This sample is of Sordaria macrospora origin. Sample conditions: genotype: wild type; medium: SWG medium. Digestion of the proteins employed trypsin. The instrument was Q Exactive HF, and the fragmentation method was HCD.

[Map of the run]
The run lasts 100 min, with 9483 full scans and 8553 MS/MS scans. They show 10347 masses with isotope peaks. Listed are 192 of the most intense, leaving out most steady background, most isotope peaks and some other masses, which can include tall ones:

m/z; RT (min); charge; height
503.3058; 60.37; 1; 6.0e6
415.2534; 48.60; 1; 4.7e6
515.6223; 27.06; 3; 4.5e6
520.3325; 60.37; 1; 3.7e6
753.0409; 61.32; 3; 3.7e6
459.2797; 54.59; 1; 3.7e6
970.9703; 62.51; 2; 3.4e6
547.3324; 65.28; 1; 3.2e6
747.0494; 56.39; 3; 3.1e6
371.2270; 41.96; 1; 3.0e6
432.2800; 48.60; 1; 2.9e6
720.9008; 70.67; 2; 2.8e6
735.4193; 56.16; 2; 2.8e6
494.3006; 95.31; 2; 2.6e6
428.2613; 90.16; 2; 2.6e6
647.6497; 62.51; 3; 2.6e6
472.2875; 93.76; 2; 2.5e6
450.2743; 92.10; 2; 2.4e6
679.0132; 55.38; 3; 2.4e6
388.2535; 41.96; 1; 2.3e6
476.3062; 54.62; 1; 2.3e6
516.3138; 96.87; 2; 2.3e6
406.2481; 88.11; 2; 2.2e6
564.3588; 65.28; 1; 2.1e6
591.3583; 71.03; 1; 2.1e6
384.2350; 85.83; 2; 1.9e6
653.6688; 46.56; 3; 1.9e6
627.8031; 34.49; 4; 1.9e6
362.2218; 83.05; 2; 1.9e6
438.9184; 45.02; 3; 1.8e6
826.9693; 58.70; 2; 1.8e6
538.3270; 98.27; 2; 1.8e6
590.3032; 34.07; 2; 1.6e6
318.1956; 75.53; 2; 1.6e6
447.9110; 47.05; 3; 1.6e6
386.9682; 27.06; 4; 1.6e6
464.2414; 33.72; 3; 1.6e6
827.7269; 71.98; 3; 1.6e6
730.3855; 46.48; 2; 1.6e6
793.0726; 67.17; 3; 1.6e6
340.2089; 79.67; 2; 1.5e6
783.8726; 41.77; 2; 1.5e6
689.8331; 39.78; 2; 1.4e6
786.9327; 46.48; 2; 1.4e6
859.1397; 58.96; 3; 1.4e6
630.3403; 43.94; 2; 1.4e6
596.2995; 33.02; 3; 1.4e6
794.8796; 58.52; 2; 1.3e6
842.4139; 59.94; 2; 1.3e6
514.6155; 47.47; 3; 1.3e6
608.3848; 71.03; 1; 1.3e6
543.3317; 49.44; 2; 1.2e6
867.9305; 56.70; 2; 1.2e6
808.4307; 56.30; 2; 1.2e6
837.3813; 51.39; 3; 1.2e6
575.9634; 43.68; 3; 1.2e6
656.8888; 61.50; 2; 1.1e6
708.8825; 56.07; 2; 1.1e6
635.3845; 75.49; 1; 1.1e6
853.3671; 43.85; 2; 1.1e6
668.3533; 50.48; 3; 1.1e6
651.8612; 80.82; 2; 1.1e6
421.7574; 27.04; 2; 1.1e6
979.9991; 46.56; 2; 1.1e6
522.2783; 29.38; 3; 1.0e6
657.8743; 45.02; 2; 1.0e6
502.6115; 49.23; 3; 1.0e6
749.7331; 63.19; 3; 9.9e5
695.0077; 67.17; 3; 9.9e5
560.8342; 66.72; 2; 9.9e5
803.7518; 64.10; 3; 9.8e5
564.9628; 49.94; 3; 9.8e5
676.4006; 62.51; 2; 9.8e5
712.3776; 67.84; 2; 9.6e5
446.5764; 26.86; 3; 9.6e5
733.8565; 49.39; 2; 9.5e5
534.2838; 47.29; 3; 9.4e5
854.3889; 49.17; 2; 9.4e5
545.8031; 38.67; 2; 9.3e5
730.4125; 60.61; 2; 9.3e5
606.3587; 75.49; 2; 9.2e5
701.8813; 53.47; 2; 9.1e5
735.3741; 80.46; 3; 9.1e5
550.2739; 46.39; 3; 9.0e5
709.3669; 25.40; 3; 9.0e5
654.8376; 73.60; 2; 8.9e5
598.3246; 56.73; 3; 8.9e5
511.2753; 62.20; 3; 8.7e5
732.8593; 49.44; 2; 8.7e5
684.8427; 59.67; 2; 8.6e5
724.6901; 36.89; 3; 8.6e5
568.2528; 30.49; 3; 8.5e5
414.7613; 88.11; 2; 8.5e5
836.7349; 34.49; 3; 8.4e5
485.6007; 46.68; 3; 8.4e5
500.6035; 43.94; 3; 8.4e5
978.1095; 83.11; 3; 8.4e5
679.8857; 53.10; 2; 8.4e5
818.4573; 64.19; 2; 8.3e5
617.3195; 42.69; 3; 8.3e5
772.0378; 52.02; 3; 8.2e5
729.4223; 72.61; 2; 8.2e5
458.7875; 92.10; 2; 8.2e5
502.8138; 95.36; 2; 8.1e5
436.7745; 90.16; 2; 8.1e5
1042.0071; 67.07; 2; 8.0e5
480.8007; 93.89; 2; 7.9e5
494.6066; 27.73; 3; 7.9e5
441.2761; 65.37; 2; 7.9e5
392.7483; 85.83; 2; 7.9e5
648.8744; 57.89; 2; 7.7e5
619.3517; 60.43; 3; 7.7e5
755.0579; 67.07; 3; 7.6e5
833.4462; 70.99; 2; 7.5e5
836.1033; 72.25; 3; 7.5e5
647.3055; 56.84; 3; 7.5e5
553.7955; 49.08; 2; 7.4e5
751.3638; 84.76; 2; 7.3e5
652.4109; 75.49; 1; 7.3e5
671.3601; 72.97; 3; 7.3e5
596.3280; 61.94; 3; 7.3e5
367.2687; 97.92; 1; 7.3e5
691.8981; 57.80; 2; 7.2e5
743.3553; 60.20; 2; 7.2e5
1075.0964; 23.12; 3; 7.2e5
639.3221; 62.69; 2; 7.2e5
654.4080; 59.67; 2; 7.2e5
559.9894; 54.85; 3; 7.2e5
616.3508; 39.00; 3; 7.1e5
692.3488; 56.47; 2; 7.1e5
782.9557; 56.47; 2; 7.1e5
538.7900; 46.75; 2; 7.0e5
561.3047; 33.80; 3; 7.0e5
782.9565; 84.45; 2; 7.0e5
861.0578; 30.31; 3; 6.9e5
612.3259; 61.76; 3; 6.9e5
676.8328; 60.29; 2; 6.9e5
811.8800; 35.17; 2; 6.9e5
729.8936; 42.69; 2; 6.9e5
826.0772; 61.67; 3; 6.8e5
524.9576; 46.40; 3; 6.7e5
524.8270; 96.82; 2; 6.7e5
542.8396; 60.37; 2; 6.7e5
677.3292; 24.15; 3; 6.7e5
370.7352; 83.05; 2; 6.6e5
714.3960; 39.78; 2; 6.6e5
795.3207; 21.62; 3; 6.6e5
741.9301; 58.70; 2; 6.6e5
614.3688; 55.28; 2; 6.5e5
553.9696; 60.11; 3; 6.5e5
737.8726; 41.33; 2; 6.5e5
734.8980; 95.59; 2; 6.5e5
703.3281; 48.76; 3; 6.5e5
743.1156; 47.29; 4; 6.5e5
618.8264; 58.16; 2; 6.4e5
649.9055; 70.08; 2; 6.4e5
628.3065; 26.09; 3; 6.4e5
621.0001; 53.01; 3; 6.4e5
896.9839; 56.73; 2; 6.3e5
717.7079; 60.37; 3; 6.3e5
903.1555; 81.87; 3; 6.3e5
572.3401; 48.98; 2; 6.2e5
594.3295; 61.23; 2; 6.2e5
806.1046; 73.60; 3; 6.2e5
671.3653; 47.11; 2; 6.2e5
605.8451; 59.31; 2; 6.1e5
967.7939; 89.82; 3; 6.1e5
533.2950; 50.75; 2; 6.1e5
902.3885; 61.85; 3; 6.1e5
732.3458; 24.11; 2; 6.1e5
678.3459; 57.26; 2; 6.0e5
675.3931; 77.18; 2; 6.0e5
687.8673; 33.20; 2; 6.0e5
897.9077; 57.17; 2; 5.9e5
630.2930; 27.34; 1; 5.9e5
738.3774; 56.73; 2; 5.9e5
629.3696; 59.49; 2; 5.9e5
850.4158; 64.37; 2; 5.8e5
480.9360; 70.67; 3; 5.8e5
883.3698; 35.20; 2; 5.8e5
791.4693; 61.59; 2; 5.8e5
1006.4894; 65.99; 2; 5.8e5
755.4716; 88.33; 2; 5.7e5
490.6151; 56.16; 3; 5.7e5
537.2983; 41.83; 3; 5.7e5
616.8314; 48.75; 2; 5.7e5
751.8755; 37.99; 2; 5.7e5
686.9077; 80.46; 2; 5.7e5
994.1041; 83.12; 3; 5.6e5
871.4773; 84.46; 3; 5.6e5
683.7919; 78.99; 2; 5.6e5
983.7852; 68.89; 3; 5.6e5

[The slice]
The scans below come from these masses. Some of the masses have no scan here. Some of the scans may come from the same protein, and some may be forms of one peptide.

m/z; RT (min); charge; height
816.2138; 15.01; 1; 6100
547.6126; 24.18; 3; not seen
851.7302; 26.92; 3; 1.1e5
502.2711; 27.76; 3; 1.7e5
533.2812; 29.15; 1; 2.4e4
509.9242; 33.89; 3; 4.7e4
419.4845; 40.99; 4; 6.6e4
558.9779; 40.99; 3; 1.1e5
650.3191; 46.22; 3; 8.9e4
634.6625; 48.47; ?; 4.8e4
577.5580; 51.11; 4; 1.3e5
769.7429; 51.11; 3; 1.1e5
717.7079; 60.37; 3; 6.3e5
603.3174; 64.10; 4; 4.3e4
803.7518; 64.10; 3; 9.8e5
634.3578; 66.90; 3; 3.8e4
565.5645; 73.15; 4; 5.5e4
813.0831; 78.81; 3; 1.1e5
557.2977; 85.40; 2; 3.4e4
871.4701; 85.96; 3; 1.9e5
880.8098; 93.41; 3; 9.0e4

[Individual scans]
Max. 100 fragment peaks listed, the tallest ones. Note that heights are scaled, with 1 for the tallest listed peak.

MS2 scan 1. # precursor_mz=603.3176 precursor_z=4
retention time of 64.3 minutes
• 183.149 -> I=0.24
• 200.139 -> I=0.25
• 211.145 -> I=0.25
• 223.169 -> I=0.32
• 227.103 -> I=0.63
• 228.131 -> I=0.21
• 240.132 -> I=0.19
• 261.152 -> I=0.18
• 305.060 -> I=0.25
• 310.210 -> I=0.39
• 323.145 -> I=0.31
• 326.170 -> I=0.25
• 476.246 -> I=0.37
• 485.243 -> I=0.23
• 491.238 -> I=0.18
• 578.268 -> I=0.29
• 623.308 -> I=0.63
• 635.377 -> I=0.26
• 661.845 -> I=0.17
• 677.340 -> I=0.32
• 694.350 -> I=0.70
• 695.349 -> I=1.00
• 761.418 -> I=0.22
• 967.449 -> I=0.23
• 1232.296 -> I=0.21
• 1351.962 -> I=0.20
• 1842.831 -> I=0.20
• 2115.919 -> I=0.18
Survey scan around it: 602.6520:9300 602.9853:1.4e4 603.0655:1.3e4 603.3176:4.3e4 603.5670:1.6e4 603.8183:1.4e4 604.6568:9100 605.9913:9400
Top hit: GHQVSSVPEVPLVIDSAAFSGANK via the M+1 peak
Conf.: very likely, 90%
Protein: Large ribosomal subunit protein uL4 C-terminal domain-containing protein (SMACR_02606, A0A8S9A057)
Peak assignments: 695.349 b7, 694.350 y7, 227.103 internal PE, 623.308 y6, 310.210 internal VPL, 476.246 y5, 677.340 b7-H2O, 323.145 b3, 578.268 b6-H2O, 635.377 internal PEVPLV, 326.170 internal VPE, 211.145 internal PL, 183.149 internal PL-CO, 967.449 y10, 491.238 b5-H2O, 261.152 y2

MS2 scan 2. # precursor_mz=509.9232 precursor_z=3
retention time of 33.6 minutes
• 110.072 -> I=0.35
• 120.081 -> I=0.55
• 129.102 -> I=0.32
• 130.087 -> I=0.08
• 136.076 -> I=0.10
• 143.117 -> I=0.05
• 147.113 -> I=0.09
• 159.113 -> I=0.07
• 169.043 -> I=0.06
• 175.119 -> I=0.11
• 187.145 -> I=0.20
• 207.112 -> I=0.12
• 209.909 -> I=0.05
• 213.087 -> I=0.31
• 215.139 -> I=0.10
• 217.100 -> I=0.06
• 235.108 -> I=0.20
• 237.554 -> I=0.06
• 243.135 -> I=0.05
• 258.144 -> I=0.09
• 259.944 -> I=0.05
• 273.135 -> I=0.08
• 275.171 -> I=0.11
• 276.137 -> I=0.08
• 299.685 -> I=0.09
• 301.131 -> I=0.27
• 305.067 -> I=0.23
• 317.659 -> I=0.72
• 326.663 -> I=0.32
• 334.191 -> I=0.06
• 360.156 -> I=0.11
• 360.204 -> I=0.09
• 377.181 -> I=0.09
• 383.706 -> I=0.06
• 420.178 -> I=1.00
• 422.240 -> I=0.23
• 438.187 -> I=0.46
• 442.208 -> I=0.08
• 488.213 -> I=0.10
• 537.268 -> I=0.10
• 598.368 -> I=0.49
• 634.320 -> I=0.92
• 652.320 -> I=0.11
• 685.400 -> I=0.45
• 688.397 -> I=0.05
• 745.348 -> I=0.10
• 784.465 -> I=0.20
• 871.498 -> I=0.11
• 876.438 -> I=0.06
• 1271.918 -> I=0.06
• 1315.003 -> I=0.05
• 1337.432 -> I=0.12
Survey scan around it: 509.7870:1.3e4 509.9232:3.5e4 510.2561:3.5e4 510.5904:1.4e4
Top hit: HYHITLEPDFQK
Conf.: near certain, 99%
Protein: Aminopeptidase (SMACR_00380, A0A8S8ZP02)
Peak assignments: 420.178 b3-H2O, 634.320 y5, 317.659 y5^2, 120.081 imm. F, 438.187 b3, 110.072 imm. H, 326.663 b5^2, 129.102 y1-H2O, 213.087 internal PD, 301.131 b2, 422.240 y3, 187.145 internal IT-CO, 360.156 internal PDF, 275.171 y2, 652.320 b5, 745.348 y6-H2O, 136.076 imm. Y, 537.268 y4, 488.213 internal PDFQ, 215.139 internal IT, 147.113 y1, 258.144 y2-NH3, 130.087 y1-NH3, 276.137 b4^2, 273.135 a2, 876.438 y7, 243.135 internal LE

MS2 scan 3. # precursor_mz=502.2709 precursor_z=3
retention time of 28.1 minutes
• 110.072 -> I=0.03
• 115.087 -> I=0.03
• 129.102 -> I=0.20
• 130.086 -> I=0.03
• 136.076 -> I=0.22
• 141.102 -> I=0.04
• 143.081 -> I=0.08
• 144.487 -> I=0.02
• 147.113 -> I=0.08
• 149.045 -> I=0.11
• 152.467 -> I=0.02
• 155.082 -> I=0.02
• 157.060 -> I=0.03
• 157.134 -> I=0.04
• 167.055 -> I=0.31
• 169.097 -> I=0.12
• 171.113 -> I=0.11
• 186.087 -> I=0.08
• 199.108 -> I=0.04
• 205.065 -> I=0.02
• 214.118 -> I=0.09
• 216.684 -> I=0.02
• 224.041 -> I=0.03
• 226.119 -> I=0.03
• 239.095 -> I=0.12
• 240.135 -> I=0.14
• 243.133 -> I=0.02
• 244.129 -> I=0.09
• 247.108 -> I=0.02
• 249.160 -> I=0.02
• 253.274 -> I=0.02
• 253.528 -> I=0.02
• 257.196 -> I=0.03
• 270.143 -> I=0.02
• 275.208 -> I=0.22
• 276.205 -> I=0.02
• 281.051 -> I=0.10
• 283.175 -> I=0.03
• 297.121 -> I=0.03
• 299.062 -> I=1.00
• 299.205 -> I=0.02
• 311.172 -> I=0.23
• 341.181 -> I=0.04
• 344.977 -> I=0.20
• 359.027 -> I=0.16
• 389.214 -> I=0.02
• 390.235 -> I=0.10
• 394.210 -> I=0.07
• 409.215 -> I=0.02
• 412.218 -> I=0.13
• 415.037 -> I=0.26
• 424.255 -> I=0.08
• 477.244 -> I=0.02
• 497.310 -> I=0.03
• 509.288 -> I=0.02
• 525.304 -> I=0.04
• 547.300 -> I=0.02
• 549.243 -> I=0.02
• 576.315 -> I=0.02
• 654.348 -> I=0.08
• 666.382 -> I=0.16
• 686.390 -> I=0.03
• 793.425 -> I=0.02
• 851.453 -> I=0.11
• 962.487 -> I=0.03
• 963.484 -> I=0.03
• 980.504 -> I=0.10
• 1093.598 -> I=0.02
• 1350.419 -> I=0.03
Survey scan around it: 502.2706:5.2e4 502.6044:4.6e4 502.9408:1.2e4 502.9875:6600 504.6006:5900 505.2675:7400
Top hit: TPAAAIEGQYIDKK
Conf.: near certain, 99%
Protein: Small ribosomal subunit protein uS17 N-terminal domain-containing protein (SMACR_02834, A0A8S8ZVD6)
Peak assignments: 311.172 internal PAAA, 136.076 imm. Y, 275.208 y2, 129.102 y1-H2O, 666.382 y5, 240.135 internal PAA, 412.218 b5, 851.453 y7, 171.113 a2, 980.504 y8, 390.235 y3, 214.118 internal AAA, 147.113 y1, 654.348 b7, 424.255 internal PAAAI, 394.210 b5-H2O, 199.108 b2, 525.304 b6, 341.181 b4, 963.484 y8-NH3, 497.310 a6, 130.086 y1-NH3, 962.487 y8-H2O, 257.196 y2-H2O, 547.300 y9^2, 270.143 b3, 1093.598 y9, 389.214 y6-NH3^2

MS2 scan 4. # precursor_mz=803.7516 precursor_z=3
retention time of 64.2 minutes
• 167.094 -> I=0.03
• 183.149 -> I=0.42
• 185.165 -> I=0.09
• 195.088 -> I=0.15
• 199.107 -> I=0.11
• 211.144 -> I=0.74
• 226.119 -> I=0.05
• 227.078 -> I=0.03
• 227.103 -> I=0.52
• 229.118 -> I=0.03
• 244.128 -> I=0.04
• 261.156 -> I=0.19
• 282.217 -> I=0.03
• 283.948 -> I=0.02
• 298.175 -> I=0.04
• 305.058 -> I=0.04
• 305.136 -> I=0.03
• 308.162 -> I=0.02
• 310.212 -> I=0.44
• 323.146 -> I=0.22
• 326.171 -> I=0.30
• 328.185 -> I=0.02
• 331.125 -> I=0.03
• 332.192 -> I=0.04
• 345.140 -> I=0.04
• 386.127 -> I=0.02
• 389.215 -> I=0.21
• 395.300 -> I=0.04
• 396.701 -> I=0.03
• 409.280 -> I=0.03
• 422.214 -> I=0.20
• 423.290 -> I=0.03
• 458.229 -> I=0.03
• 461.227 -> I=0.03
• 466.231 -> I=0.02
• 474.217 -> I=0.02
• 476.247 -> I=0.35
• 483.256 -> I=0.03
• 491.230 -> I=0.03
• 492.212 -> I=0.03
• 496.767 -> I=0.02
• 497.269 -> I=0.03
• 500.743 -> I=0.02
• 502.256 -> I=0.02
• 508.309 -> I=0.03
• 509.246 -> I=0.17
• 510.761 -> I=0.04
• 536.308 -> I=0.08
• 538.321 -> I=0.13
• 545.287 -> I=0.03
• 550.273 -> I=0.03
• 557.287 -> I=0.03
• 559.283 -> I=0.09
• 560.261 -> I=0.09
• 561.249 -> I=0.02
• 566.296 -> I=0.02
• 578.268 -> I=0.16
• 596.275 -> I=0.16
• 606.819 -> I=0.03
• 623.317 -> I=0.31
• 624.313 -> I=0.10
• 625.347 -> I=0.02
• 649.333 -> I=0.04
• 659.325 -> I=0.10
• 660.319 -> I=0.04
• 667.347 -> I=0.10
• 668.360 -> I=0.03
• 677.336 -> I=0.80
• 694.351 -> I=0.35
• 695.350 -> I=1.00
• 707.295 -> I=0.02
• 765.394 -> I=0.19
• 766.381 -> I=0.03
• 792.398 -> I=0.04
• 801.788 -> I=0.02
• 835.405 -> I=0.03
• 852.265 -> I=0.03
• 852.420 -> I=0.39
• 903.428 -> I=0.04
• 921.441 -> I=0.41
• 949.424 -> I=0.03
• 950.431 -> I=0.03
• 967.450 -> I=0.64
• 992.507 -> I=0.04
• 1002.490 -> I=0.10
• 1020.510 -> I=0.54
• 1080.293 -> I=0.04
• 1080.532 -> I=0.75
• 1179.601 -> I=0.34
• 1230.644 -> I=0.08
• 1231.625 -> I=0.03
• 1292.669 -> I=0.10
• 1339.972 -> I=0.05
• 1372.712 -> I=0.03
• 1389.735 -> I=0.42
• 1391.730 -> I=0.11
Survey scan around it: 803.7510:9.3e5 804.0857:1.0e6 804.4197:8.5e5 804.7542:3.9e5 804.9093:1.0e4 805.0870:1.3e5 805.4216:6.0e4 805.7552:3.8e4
Top hit: GHQVSSVPEVPLVIDSAAFSGANK
Conf.: near certain, 99%
Protein: Large ribosomal subunit protein uL4 C-terminal domain-containing protein (SMACR_02606, A0A8S9A057)
Peak assignments: 695.350 b7, 677.336 b7-H2O, 1080.532 y11, 211.144 internal PL, 967.450 y10, 1020.510 b10, 227.103 internal PE, 310.212 internal VPL, 1389.735 y14, 183.149 internal PL-CO, 921.441 b9, 852.420 y9, 694.351 y7, 476.247 y5, 1179.601 y12, 623.317 y6, 326.171 internal VPE, 323.146 b3, 389.215 y4, 422.214 b4, 765.394 y8, 261.156 y2, 509.246 b5, 596.275 b6, 578.268 b6-H2O, 195.088 b2, 538.321 internal PLVID, 199.107 internal PE-CO, 667.347 a7, 1002.490 b10-H2O, 559.283 b11^2, 1230.644 b12, 536.308 internal PEVPL, 510.761 b10^2, 903.428 b9-H2O, 345.140 internal DSAA, 244.128 y2-NH3, 792.398 b8, 332.192 y3, 491.230 b5-H2O, 950.431 y10-NH3, 305.136 b3-H2O, 461.227 b9^2, 229.118 internal EV, 606.819 b12-H2O^2, 1372.712 y14-NH3, 167.094 a2, 396.701 b8^2, 409.280 internal VPLV, 308.162 internal VPE-H2O, 328.185 internal VID

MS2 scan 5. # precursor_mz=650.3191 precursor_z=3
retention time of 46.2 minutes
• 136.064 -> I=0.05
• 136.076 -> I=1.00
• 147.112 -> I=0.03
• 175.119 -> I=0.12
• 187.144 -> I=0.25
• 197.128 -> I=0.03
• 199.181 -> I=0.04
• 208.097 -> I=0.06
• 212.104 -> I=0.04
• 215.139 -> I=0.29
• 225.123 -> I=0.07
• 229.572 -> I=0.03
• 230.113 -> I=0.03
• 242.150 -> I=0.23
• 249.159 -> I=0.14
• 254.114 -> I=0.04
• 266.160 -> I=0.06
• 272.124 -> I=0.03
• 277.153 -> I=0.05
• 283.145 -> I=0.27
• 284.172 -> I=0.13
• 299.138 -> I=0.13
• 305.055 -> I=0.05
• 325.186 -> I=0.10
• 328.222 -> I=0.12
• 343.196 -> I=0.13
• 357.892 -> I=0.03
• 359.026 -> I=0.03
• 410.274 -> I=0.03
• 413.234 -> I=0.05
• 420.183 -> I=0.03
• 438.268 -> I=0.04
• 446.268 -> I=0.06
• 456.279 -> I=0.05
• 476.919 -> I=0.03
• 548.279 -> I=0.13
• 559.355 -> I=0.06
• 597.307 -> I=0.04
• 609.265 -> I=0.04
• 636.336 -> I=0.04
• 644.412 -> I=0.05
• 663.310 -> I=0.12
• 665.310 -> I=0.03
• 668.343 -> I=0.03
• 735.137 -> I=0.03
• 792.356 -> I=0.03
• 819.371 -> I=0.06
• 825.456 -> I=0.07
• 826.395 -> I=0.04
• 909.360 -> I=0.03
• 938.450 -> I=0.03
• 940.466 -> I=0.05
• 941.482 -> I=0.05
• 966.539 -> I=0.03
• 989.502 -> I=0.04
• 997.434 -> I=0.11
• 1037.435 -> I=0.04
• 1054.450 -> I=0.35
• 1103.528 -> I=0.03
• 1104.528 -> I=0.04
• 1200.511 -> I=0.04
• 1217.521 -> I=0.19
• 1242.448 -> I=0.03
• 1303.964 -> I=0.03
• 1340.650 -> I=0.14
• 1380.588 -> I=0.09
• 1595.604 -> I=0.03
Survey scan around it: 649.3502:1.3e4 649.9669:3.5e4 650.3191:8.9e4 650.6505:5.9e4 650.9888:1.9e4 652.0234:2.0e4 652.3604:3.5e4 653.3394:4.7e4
Top hit: LQTLIYYGGNYDTYHK
Conf.: near certain, 99%
Protein: ABC transporter domain-containing protein (SMACR_05099, A0A8S8ZWU8)
Peak assignments: 136.076 imm. Y, 1054.450 y9, 215.139 internal TL, 187.144 internal TL-CO, 242.150 b2, 1217.521 y10, 249.159 internal IY-CO, 284.172 y2, 343.196 b3, 548.279 y4, 663.310 y5, 328.222 internal TLI, 997.434 y8, 325.186 b3-H2O, 1380.588 y11, 225.123 b2-NH3, 266.160 y2-H2O, 277.153 internal IY, 456.279 b4, 1037.435 y9-NH3, 438.268 b4-H2O, 1200.511 y10-NH3, 609.265 y10^2, 212.104 internal QT-H2O, 147.112 y1, 230.113 internal QT, 197.128 internal TL-H2O

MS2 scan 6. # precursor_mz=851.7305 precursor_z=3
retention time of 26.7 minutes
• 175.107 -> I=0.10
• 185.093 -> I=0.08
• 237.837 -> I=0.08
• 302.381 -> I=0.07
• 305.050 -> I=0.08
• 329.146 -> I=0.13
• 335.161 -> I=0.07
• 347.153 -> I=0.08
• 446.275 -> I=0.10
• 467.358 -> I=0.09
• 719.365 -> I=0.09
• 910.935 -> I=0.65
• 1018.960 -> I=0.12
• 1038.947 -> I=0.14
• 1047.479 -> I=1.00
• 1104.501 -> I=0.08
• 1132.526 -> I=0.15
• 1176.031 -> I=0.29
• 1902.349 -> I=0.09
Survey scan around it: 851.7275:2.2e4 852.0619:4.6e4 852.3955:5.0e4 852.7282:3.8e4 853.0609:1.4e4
Top hit: TTSGIGSEPNRPSYDSNAASDATVR
Conf.: very likely, 90%
Protein: Uncharacterized protein (SMACR_08987, A0A8S9A3D3)
Peak assignments: 1047.479 y20^2, 910.935 y17^2, 1176.031 y23^2, 1132.526 y22^2, 1038.947 y20-NH3^2, 329.146 b4-H2O, 1018.960 y19^2, 175.107 a2, 446.275 y4, 719.365 y7, 185.093 b2-H2O, 347.153 b4

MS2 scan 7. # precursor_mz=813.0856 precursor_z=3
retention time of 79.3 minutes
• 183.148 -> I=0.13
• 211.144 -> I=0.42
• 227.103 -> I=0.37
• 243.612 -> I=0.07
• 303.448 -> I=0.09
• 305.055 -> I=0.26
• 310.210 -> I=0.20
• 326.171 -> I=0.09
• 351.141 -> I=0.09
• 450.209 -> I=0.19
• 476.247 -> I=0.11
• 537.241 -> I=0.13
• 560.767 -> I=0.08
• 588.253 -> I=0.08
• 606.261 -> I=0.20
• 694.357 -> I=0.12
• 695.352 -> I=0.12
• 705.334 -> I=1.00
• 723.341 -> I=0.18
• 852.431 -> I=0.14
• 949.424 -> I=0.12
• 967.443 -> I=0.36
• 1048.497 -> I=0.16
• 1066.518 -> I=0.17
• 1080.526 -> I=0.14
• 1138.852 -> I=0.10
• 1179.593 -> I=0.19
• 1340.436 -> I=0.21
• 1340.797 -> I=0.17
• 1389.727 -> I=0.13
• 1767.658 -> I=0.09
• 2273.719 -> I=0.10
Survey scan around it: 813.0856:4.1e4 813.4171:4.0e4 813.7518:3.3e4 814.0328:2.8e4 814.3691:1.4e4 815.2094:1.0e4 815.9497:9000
Relative to scan 4, this peptide measures about 28.00 Da heavier. Recurring here: scan 4's y5, y7, y9, y10, y11, y12 and y14. Moved by the same mass: scan 4's b3 to 351.141, b4 to 450.209, b5 to 537.241, b7 to 723.341, b9 to 949.424.
Top hit: (fo)-GHQVSSVPEVPLVIDSAAFSGANK
Conf.: very likely, 85%
Protein: Large ribosomal subunit protein uL4 C-terminal domain-containing protein (SMACR_02606, A0A8S9A057)
Peak assignments: 705.334 b7-H2O, 211.144 internal PL, 227.103 internal PE, 967.443 y10, 310.210 internal VPL, 606.261 b6-H2O, 1179.593 y12, 450.209 b4, 723.341 b7, 1048.497 b10, 1080.526 y11, 852.431 y9, 1389.727 y14, 537.241 b5, 183.148 internal PL-CO, 694.357 y7, 949.424 b9, 476.247 y5, 351.141 b3, 326.171 internal VPE

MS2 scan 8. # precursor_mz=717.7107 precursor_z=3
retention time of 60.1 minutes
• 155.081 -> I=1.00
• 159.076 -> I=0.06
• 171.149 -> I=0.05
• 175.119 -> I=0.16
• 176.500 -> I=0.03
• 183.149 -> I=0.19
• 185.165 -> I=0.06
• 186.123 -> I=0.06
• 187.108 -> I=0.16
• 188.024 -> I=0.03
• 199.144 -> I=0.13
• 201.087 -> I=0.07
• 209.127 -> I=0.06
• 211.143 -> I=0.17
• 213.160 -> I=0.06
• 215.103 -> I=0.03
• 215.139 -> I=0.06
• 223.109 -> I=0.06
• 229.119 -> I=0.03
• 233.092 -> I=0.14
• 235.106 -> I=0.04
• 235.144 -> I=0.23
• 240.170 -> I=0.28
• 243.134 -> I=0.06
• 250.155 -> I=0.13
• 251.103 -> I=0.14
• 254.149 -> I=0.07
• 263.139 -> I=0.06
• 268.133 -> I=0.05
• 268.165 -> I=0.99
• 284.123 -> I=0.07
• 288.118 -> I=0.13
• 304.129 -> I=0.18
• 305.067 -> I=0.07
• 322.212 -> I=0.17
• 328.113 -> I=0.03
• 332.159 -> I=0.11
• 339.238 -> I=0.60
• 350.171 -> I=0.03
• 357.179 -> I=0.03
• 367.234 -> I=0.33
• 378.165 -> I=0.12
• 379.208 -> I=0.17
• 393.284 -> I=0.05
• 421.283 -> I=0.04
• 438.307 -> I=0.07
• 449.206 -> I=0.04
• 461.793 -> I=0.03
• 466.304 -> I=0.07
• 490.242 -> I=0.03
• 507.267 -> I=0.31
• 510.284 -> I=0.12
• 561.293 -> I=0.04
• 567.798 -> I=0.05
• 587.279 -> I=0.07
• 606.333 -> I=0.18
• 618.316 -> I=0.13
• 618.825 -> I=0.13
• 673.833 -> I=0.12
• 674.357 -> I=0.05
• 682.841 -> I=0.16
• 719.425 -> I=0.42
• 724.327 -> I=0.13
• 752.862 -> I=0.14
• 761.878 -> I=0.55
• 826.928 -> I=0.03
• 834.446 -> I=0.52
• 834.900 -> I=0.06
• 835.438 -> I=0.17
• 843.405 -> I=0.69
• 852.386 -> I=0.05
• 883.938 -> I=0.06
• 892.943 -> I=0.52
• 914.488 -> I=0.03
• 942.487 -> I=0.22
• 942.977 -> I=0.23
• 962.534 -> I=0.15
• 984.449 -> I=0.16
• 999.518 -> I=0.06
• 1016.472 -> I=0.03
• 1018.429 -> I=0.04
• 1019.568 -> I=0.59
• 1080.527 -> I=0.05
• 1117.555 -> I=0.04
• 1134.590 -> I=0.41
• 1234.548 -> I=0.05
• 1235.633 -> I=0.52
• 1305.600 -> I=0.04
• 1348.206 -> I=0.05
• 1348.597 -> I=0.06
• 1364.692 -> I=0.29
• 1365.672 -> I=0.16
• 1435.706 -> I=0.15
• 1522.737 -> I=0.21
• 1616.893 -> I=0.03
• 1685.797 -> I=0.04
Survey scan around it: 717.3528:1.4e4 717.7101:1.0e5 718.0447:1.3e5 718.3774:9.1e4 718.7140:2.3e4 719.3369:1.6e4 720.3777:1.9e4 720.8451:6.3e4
Top hit: GPLVVYSAETDGKDLVQGFR
Conf.: near certain, 99%
Protein: Large ribosomal subunit protein uL4 C-terminal domain-containing protein (SMACR_02606, A0A8S9A057)
Peak assignments: 155.081 b2, 268.165 b3, 843.405 y15^2, 339.238 a4, 1019.568 y9, 761.878 y14^2, 892.943 y16^2, 1235.633 y11, 834.446 y7, 719.425 y6, 1134.590 y10, 367.234 b4, 507.267 y4, 1364.692 y12, 240.170 a3, 235.144 internal VY-CO, 942.487 y17^2, 1522.737 y14, 183.149 internal PL-CO, 606.333 y5, 379.208 y3, 211.143 internal PL, 682.841 y12^2, 175.119 y1, 962.534 y8, 1435.706 y13, 752.862 y14-H2O^2, 233.092 internal YS-H2O, 251.103 internal YS, 618.316 y11^2, 288.118 internal SAE, 250.155 b3-H2O, 199.144 internal VV, 673.833 y12-H2O^2, 510.284 y9^2, 332.159 internal VYS-H2O, 466.304 b5, 201.087 internal AE, 438.307 a5, 186.123 internal GK, 159.076 internal SA, 263.139 internal VY, 883.938 y16-H2O^2, 999.518 b10-H2O, 213.160 internal LV, 185.165 internal LV-CO, 223.109 internal YS-CO, 834.900 y15-NH3^2, 171.149 internal VV-CO, 567.798 y10^2, 1117.555 y10-NH3, 1685.797 y15, 490.242 y4-NH3, 350.171 internal VYS, 229.119 internal DL

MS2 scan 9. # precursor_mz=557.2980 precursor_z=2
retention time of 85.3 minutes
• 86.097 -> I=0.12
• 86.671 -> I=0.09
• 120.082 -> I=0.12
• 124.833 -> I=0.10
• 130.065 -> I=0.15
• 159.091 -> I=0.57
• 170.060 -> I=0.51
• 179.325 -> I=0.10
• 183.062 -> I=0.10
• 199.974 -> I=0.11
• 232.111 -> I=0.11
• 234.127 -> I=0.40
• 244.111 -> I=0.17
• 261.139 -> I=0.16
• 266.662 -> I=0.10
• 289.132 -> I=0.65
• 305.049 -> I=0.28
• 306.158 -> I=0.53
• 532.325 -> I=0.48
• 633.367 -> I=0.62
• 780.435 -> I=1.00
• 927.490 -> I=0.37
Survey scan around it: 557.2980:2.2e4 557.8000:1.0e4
Top hit: WFFTPLRF
Conf.: very likely, 90%
Protein: 60S ribosomal protein L27 (SMACR_02509, A0A8S8ZN93)
Peak assignments: 780.435 y6, 633.367 y5, 159.091 imm. W, 306.158 a2, 532.325 y4, 86.097 imm. L/I, 120.082 imm. F, 266.662 y4^2

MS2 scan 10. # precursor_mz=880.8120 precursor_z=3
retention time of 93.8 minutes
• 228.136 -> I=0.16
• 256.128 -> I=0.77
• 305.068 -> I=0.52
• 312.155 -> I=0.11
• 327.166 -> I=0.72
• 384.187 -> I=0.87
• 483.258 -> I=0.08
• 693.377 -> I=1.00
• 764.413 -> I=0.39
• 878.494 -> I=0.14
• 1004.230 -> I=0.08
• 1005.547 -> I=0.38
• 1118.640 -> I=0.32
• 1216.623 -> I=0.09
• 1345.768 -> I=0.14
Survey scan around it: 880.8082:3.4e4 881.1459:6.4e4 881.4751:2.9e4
Top hit: (fo)-NIAGVETSPVDALNLLQLAPGGHLGR
Conf.: toss-up, 40%
Protein: Large ribosomal subunit protein uL4 C-terminal domain-containing protein (SMACR_02606, A0A8S9A057), if the peptide is right
Peak assignments: 693.377 y7, 384.187 b4, 256.128 b2, 327.166 b3, 764.413 y8, 1005.547 y10, 1118.640 y11, 228.136 a2, 1345.768 y13, 312.155 internal PVD, 483.258 b5

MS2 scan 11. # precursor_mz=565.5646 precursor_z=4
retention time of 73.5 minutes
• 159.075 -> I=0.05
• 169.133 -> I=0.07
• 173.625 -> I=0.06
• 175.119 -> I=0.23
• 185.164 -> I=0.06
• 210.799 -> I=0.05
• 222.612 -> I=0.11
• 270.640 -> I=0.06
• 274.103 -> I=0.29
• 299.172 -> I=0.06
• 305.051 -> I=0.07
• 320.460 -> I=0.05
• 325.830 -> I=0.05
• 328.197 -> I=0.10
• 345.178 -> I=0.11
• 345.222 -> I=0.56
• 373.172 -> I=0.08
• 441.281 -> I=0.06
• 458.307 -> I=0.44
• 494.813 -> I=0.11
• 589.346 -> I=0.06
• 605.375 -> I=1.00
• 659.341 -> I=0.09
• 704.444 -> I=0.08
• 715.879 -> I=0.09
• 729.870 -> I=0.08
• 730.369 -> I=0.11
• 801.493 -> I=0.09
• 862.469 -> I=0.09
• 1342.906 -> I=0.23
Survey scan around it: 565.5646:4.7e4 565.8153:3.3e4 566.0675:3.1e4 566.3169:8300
Top hit: TGDVKPEEDKVLFPVFLGLR
Conf.: very likely, 90%
Protein: Aminopeptidase (SMACR_00380, A0A8S8ZP02)
Peak assignments: 605.375 y5, 345.222 y3, 458.307 y4, 274.103 b3, 175.119 y1, 345.178 a4, 730.369 b13^2 isotope, 328.197 y3-NH3, 801.493 y7, 729.870 b13^2, 704.444 y6, 373.172 b4, 441.281 y4-NH3, 159.075 b2

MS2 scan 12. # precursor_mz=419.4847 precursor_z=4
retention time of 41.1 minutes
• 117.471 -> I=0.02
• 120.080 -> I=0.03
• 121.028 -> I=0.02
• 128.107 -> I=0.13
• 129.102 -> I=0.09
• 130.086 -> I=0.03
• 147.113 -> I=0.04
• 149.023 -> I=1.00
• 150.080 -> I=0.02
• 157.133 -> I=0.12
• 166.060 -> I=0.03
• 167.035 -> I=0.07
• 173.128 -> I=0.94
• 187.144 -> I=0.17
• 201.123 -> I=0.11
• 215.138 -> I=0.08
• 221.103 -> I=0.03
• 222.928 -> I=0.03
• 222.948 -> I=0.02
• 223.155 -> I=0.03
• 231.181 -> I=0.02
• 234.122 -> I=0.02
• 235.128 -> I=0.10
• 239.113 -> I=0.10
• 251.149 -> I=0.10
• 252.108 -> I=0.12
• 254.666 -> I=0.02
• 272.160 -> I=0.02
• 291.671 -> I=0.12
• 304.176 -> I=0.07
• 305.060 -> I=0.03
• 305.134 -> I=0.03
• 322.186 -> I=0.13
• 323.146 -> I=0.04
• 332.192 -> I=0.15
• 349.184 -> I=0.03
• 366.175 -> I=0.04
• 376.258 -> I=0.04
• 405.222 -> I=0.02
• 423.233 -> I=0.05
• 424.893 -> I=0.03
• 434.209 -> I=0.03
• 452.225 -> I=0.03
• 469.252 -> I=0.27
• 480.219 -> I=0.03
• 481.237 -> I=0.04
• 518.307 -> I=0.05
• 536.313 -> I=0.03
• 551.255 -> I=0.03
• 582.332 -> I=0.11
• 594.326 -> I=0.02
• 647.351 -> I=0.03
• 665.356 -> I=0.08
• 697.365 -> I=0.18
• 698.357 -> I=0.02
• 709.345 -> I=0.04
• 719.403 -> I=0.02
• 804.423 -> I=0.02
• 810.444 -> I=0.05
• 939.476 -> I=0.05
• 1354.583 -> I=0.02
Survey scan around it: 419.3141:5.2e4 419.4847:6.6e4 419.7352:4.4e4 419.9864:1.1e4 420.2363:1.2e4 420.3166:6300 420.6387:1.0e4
Top hit: SIALHTLEIDIHNAK
Conf.: near certain, 99%
Protein: Aminopeptidase (SMACR_00380, A0A8S8ZP02)
Peak assignments: 173.128 a2, 469.252 y4, 697.365 y6, 187.144 internal TL-CO, 332.192 y3, 322.186 internal ALH, 291.671 y5^2, 252.108 internal HN, 201.123 b2, 582.332 y5, 251.149 internal LH, 235.128 y4^2, 239.113 internal HT, 129.102 y1-H2O, 215.138 internal TL, 810.444 y7, 423.233 internal ALHT, 323.146 internal HNA, 481.237 internal HTLE, 366.175 internal DIH, 147.113 y1, 130.086 y1-NH3, 452.225 y4-NH3, 480.219 internal DIHN, 221.103 internal HT-H2O, 349.184 y6^2, 223.155 internal LH-CO, 272.160 b3

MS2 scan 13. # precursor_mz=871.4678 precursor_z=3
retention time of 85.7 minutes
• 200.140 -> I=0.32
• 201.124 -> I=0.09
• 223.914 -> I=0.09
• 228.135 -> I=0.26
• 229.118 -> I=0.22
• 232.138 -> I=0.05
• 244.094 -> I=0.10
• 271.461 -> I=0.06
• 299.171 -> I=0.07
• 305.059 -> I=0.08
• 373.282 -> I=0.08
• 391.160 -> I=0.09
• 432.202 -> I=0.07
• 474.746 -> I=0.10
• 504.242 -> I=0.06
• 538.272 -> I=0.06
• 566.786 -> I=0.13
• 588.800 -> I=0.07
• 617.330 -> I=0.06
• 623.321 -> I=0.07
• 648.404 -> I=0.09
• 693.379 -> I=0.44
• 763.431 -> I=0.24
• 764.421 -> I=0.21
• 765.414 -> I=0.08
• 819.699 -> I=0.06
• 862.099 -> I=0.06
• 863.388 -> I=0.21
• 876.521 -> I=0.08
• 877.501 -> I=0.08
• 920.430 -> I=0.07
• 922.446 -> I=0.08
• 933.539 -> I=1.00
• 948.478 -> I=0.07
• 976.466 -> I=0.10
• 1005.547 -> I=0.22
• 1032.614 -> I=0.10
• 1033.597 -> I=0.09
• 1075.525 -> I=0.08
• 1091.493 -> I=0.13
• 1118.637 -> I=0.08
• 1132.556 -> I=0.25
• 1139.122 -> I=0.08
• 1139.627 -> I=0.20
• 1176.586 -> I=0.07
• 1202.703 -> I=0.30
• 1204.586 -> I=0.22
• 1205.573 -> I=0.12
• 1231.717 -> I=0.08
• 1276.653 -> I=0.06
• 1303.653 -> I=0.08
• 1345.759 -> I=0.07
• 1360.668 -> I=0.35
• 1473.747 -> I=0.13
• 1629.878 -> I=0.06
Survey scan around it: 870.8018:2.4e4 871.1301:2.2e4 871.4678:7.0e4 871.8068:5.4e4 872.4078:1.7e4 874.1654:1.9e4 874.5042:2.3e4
Top hit: NIAGVETSPVDALNLLQLAPGGHLGR
Conf.: very likely, 90%
Protein: Large ribosomal subunit protein uL4 C-terminal domain-containing protein (SMACR_02606, A0A8S9A057)
Peak assignments: 693.379 y7, 200.140 a2, 228.135 b2, 1005.547 y10, 764.421 y8, 1118.637 y11, 1231.717 y12, 877.501 y9, 299.171 b3, 1345.759 y13, 232.138 y2

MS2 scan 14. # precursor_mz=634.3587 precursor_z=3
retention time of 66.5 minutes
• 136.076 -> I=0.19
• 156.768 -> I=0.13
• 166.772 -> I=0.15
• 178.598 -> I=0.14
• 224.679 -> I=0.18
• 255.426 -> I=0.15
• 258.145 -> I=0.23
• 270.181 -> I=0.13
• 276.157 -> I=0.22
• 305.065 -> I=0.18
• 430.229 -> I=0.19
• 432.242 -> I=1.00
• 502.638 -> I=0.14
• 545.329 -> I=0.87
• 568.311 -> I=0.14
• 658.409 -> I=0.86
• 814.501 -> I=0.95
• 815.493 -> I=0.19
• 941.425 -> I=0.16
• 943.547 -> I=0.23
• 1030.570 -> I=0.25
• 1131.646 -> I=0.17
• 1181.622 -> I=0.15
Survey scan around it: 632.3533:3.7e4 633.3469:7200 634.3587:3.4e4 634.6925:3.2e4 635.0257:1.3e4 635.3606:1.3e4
Top hit: LGSTAIGVATSEGVILGVEK
Conf.: near certain, 99%
Protein: Proteasome subunit alpha type (SMACR_01694, A0A8S9A458)
Peak assignments: 432.242 y4, 814.501 y8, 545.329 y5, 658.409 y6, 1030.570 y10, 258.145 b3, 943.547 y9, 276.157 y2, 430.229 b5, 1131.646 y11, 270.181 internal IGV

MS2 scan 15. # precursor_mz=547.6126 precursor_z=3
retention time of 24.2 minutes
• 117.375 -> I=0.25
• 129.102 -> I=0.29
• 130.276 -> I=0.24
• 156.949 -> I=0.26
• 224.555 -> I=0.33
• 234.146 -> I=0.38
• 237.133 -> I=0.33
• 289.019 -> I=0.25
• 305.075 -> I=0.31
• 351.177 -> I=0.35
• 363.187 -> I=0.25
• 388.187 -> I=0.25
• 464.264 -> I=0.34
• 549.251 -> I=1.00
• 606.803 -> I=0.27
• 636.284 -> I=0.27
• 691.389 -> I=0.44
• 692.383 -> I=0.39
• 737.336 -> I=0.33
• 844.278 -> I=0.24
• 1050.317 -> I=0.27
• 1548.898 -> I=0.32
Top hit: LNVHVQVNTSGEESK
Conf.: near certain, 99%
Protein: Pyridoxal phosphate homeostasis protein (SMACR_09360, A0A8S8Z9W3)
Peak assignments: 549.251 y5, 691.389 b6, 234.146 y2, 351.177 internal NVH, 464.264 b4, 737.336 y7, 237.133 internal VH, 129.102 y1-H2O, 636.284 y6, 363.187 y3

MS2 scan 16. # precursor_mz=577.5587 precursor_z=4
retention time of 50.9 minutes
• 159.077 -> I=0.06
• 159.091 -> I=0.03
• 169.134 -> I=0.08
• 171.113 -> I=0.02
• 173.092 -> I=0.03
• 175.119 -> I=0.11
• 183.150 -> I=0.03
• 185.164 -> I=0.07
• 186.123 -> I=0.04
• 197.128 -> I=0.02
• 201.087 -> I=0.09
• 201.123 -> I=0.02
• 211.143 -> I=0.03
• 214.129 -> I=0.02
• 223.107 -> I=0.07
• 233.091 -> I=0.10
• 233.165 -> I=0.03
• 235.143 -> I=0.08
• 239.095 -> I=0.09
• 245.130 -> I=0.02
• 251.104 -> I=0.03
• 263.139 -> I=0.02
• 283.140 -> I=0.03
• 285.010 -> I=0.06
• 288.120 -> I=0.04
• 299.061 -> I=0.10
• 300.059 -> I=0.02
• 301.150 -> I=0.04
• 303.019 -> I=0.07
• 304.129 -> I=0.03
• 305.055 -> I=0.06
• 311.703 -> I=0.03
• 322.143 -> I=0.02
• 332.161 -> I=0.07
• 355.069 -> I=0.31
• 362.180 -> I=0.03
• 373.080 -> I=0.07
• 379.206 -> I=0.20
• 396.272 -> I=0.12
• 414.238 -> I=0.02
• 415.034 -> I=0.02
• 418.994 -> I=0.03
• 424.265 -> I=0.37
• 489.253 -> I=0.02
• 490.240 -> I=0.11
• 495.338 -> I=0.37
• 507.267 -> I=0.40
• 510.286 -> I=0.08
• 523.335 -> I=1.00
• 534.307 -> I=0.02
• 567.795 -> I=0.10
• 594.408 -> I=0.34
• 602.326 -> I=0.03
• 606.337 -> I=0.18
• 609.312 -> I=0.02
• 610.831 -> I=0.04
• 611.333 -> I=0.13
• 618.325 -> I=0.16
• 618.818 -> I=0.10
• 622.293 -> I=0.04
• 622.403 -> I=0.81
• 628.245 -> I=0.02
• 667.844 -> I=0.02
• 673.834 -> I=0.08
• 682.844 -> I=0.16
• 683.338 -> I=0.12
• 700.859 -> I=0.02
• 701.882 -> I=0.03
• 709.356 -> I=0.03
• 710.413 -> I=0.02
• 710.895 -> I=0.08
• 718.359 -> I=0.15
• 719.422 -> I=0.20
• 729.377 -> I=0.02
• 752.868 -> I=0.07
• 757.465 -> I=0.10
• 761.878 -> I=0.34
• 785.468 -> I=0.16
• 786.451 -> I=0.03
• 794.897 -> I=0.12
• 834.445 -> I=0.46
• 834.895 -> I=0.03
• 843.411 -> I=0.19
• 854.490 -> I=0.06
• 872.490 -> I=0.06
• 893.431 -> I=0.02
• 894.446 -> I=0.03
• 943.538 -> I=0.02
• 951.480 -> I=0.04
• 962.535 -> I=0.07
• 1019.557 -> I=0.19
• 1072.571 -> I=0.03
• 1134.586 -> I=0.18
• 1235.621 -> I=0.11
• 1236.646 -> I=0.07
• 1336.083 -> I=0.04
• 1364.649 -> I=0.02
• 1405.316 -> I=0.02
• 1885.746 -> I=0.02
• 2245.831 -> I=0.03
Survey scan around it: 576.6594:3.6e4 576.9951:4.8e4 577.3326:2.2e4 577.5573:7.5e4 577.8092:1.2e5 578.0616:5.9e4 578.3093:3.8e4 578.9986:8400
Against scan 8, this peptide measures about 156.10 Da heavier. Shared peaks include that scan's y9^2, y10, y10^2, y11, y11^2, y12^2, y14^2 and y15^2. Shifted by that mass: that scan's b3 to 424.265 (b4 here), b4 to 523.335 (b5 here), b5 to 622.403 (b6 here).
Top hit: RGPLVVYSAETDGKDLVQGFR
Conf.: near certain, 99%
Protein: Large ribosomal subunit protein uL4 C-terminal domain-containing protein (SMACR_02606, A0A8S9A057)
Peak assignments: 523.335 b5, 622.403 b6, 834.445 y7, 507.267 y4, 424.265 b4, 495.338 a5, 594.408 a6, 761.878 y14^2, 379.206 y3, 719.422 y6, 1019.557 y9, 843.411 y15^2, 606.337 y5, 1134.586 y10, 682.844 y12^2, 785.468 b7, 618.325 y11^2, 718.359 y13^2, 396.272 a4, 794.897 b15^2, 1235.621 y11, 490.240 y4-NH3, 175.119 y1, 567.795 y10^2, 757.465 a7, 233.091 internal YS-H2O, 201.087 internal AE, 510.286 y9^2, 673.834 y12-H2O^2, 235.143 internal VY-CO, 962.535 y8, 752.868 y14-H2O^2, 223.107 internal YS-CO, 854.490 b8-H2O, 872.490 b8, 159.077 internal SA, 186.123 internal GK, 301.150 internal DGK, 288.120 internal SAE, 311.703 b6^2, 362.180 y3-NH3, 251.104 internal YS, 709.356 y13-H2O^2, 834.895 y15-NH3^2, 211.143 internal PL, 1072.571 b10, 173.092 internal AE-CO, 183.150 internal PL-CO, 609.312 y11-H2O^2, 263.139 internal VY, 489.253 y4-H2O, 943.538 b9, 214.129 b2

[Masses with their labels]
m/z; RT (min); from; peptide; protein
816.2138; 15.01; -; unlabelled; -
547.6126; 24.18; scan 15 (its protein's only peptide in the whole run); LNVHVQVNTSGEESK; Pyridoxal phosphate homeostasis protein (A0A8S8Z9W3) (rests on one peptide)
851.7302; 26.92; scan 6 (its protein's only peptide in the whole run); TTSGIGSEPNRPSYDSNAASDATVR; Uncharacterized protein (A0A8S9A3D3) (rests on one peptide)
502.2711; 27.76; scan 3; TPAAAIEGQYIDKK; Small ribosomal subunit protein uS17 N-terminal domain-containing protein (A0A8S8ZVD6)
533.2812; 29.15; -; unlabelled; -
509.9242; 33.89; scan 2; HYHITLEPDFQK; Aminopeptidase (A0A8S8ZP02)
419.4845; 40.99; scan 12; SIALHTLEIDIHNAK; Aminopeptidase (A0A8S8ZP02)
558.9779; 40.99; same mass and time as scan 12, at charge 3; SIALHTLEIDIHNAK; Aminopeptidase (A0A8S8ZP02)
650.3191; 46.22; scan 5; LQTLIYYGGNYDTYHK; ABC transporter domain-containing protein (A0A8S8ZWU8)
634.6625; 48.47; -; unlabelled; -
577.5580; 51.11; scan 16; RGPLVVYSAETDGKDLVQGFR; Large ribosomal subunit protein uL4 C-terminal domain-containing protein (A0A8S9A057)
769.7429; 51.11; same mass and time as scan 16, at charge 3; RGPLVVYSAETDGKDLVQGFR; Large ribosomal subunit protein uL4 C-terminal domain-containing protein (A0A8S9A057)
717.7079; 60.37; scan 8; GPLVVYSAETDGKDLVQGFR; Large ribosomal subunit protein uL4 C-terminal domain-containing protein (A0A8S9A057)
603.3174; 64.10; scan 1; GHQVSSVPEVPLVIDSAAFSGANK via the M+1 peak; Large ribosomal subunit protein uL4 C-terminal domain-containing protein (A0A8S9A057)
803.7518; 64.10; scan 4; GHQVSSVPEVPLVIDSAAFSGANK; Large ribosomal subunit protein uL4 C-terminal domain-containing protein (A0A8S9A057)
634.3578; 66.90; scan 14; LGSTAIGVATSEGVILGVEK; Proteasome subunit alpha type (A0A8S9A458)
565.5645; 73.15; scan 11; TGDVKPEEDKVLFPVFLGLR; Aminopeptidase (A0A8S8ZP02)
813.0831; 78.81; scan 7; (fo)-GHQVSSVPEVPLVIDSAAFSGANK; Large ribosomal subunit protein uL4 C-terminal domain-containing protein (A0A8S9A057)
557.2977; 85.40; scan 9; WFFTPLRF; 60S ribosomal protein L27 (A0A8S8ZN93)
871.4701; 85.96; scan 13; NIAGVETSPVDALNLLQLAPGGHLGR; Large ribosomal subunit protein uL4 C-terminal domain-containing protein (A0A8S9A057)
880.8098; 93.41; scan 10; (fo)-NIAGVETSPVDALNLLQLAPGGHLGR (only a guess); Large ribosomal subunit protein uL4 C-terminal domain-containing protein (A0A8S9A057), if the peptide is right

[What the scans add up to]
- Scans 1, 4, 7, 8, 13 and 16: 4 peptides of Large ribosomal subunit protein uL4 C-terminal domain-containing protein (SMACR_02606, A0A8S9A057). These scans cover residues 140-163 and 205-251 of its 361 residues. Scan 10 may belong here too.
- Scans 2, 11 and 12: 3 peptides of Aminopeptidase (SMACR_00380, A0A8S8ZP02). These scans cover residues 124-135, 154-168 and 587-606 of its 972 residues.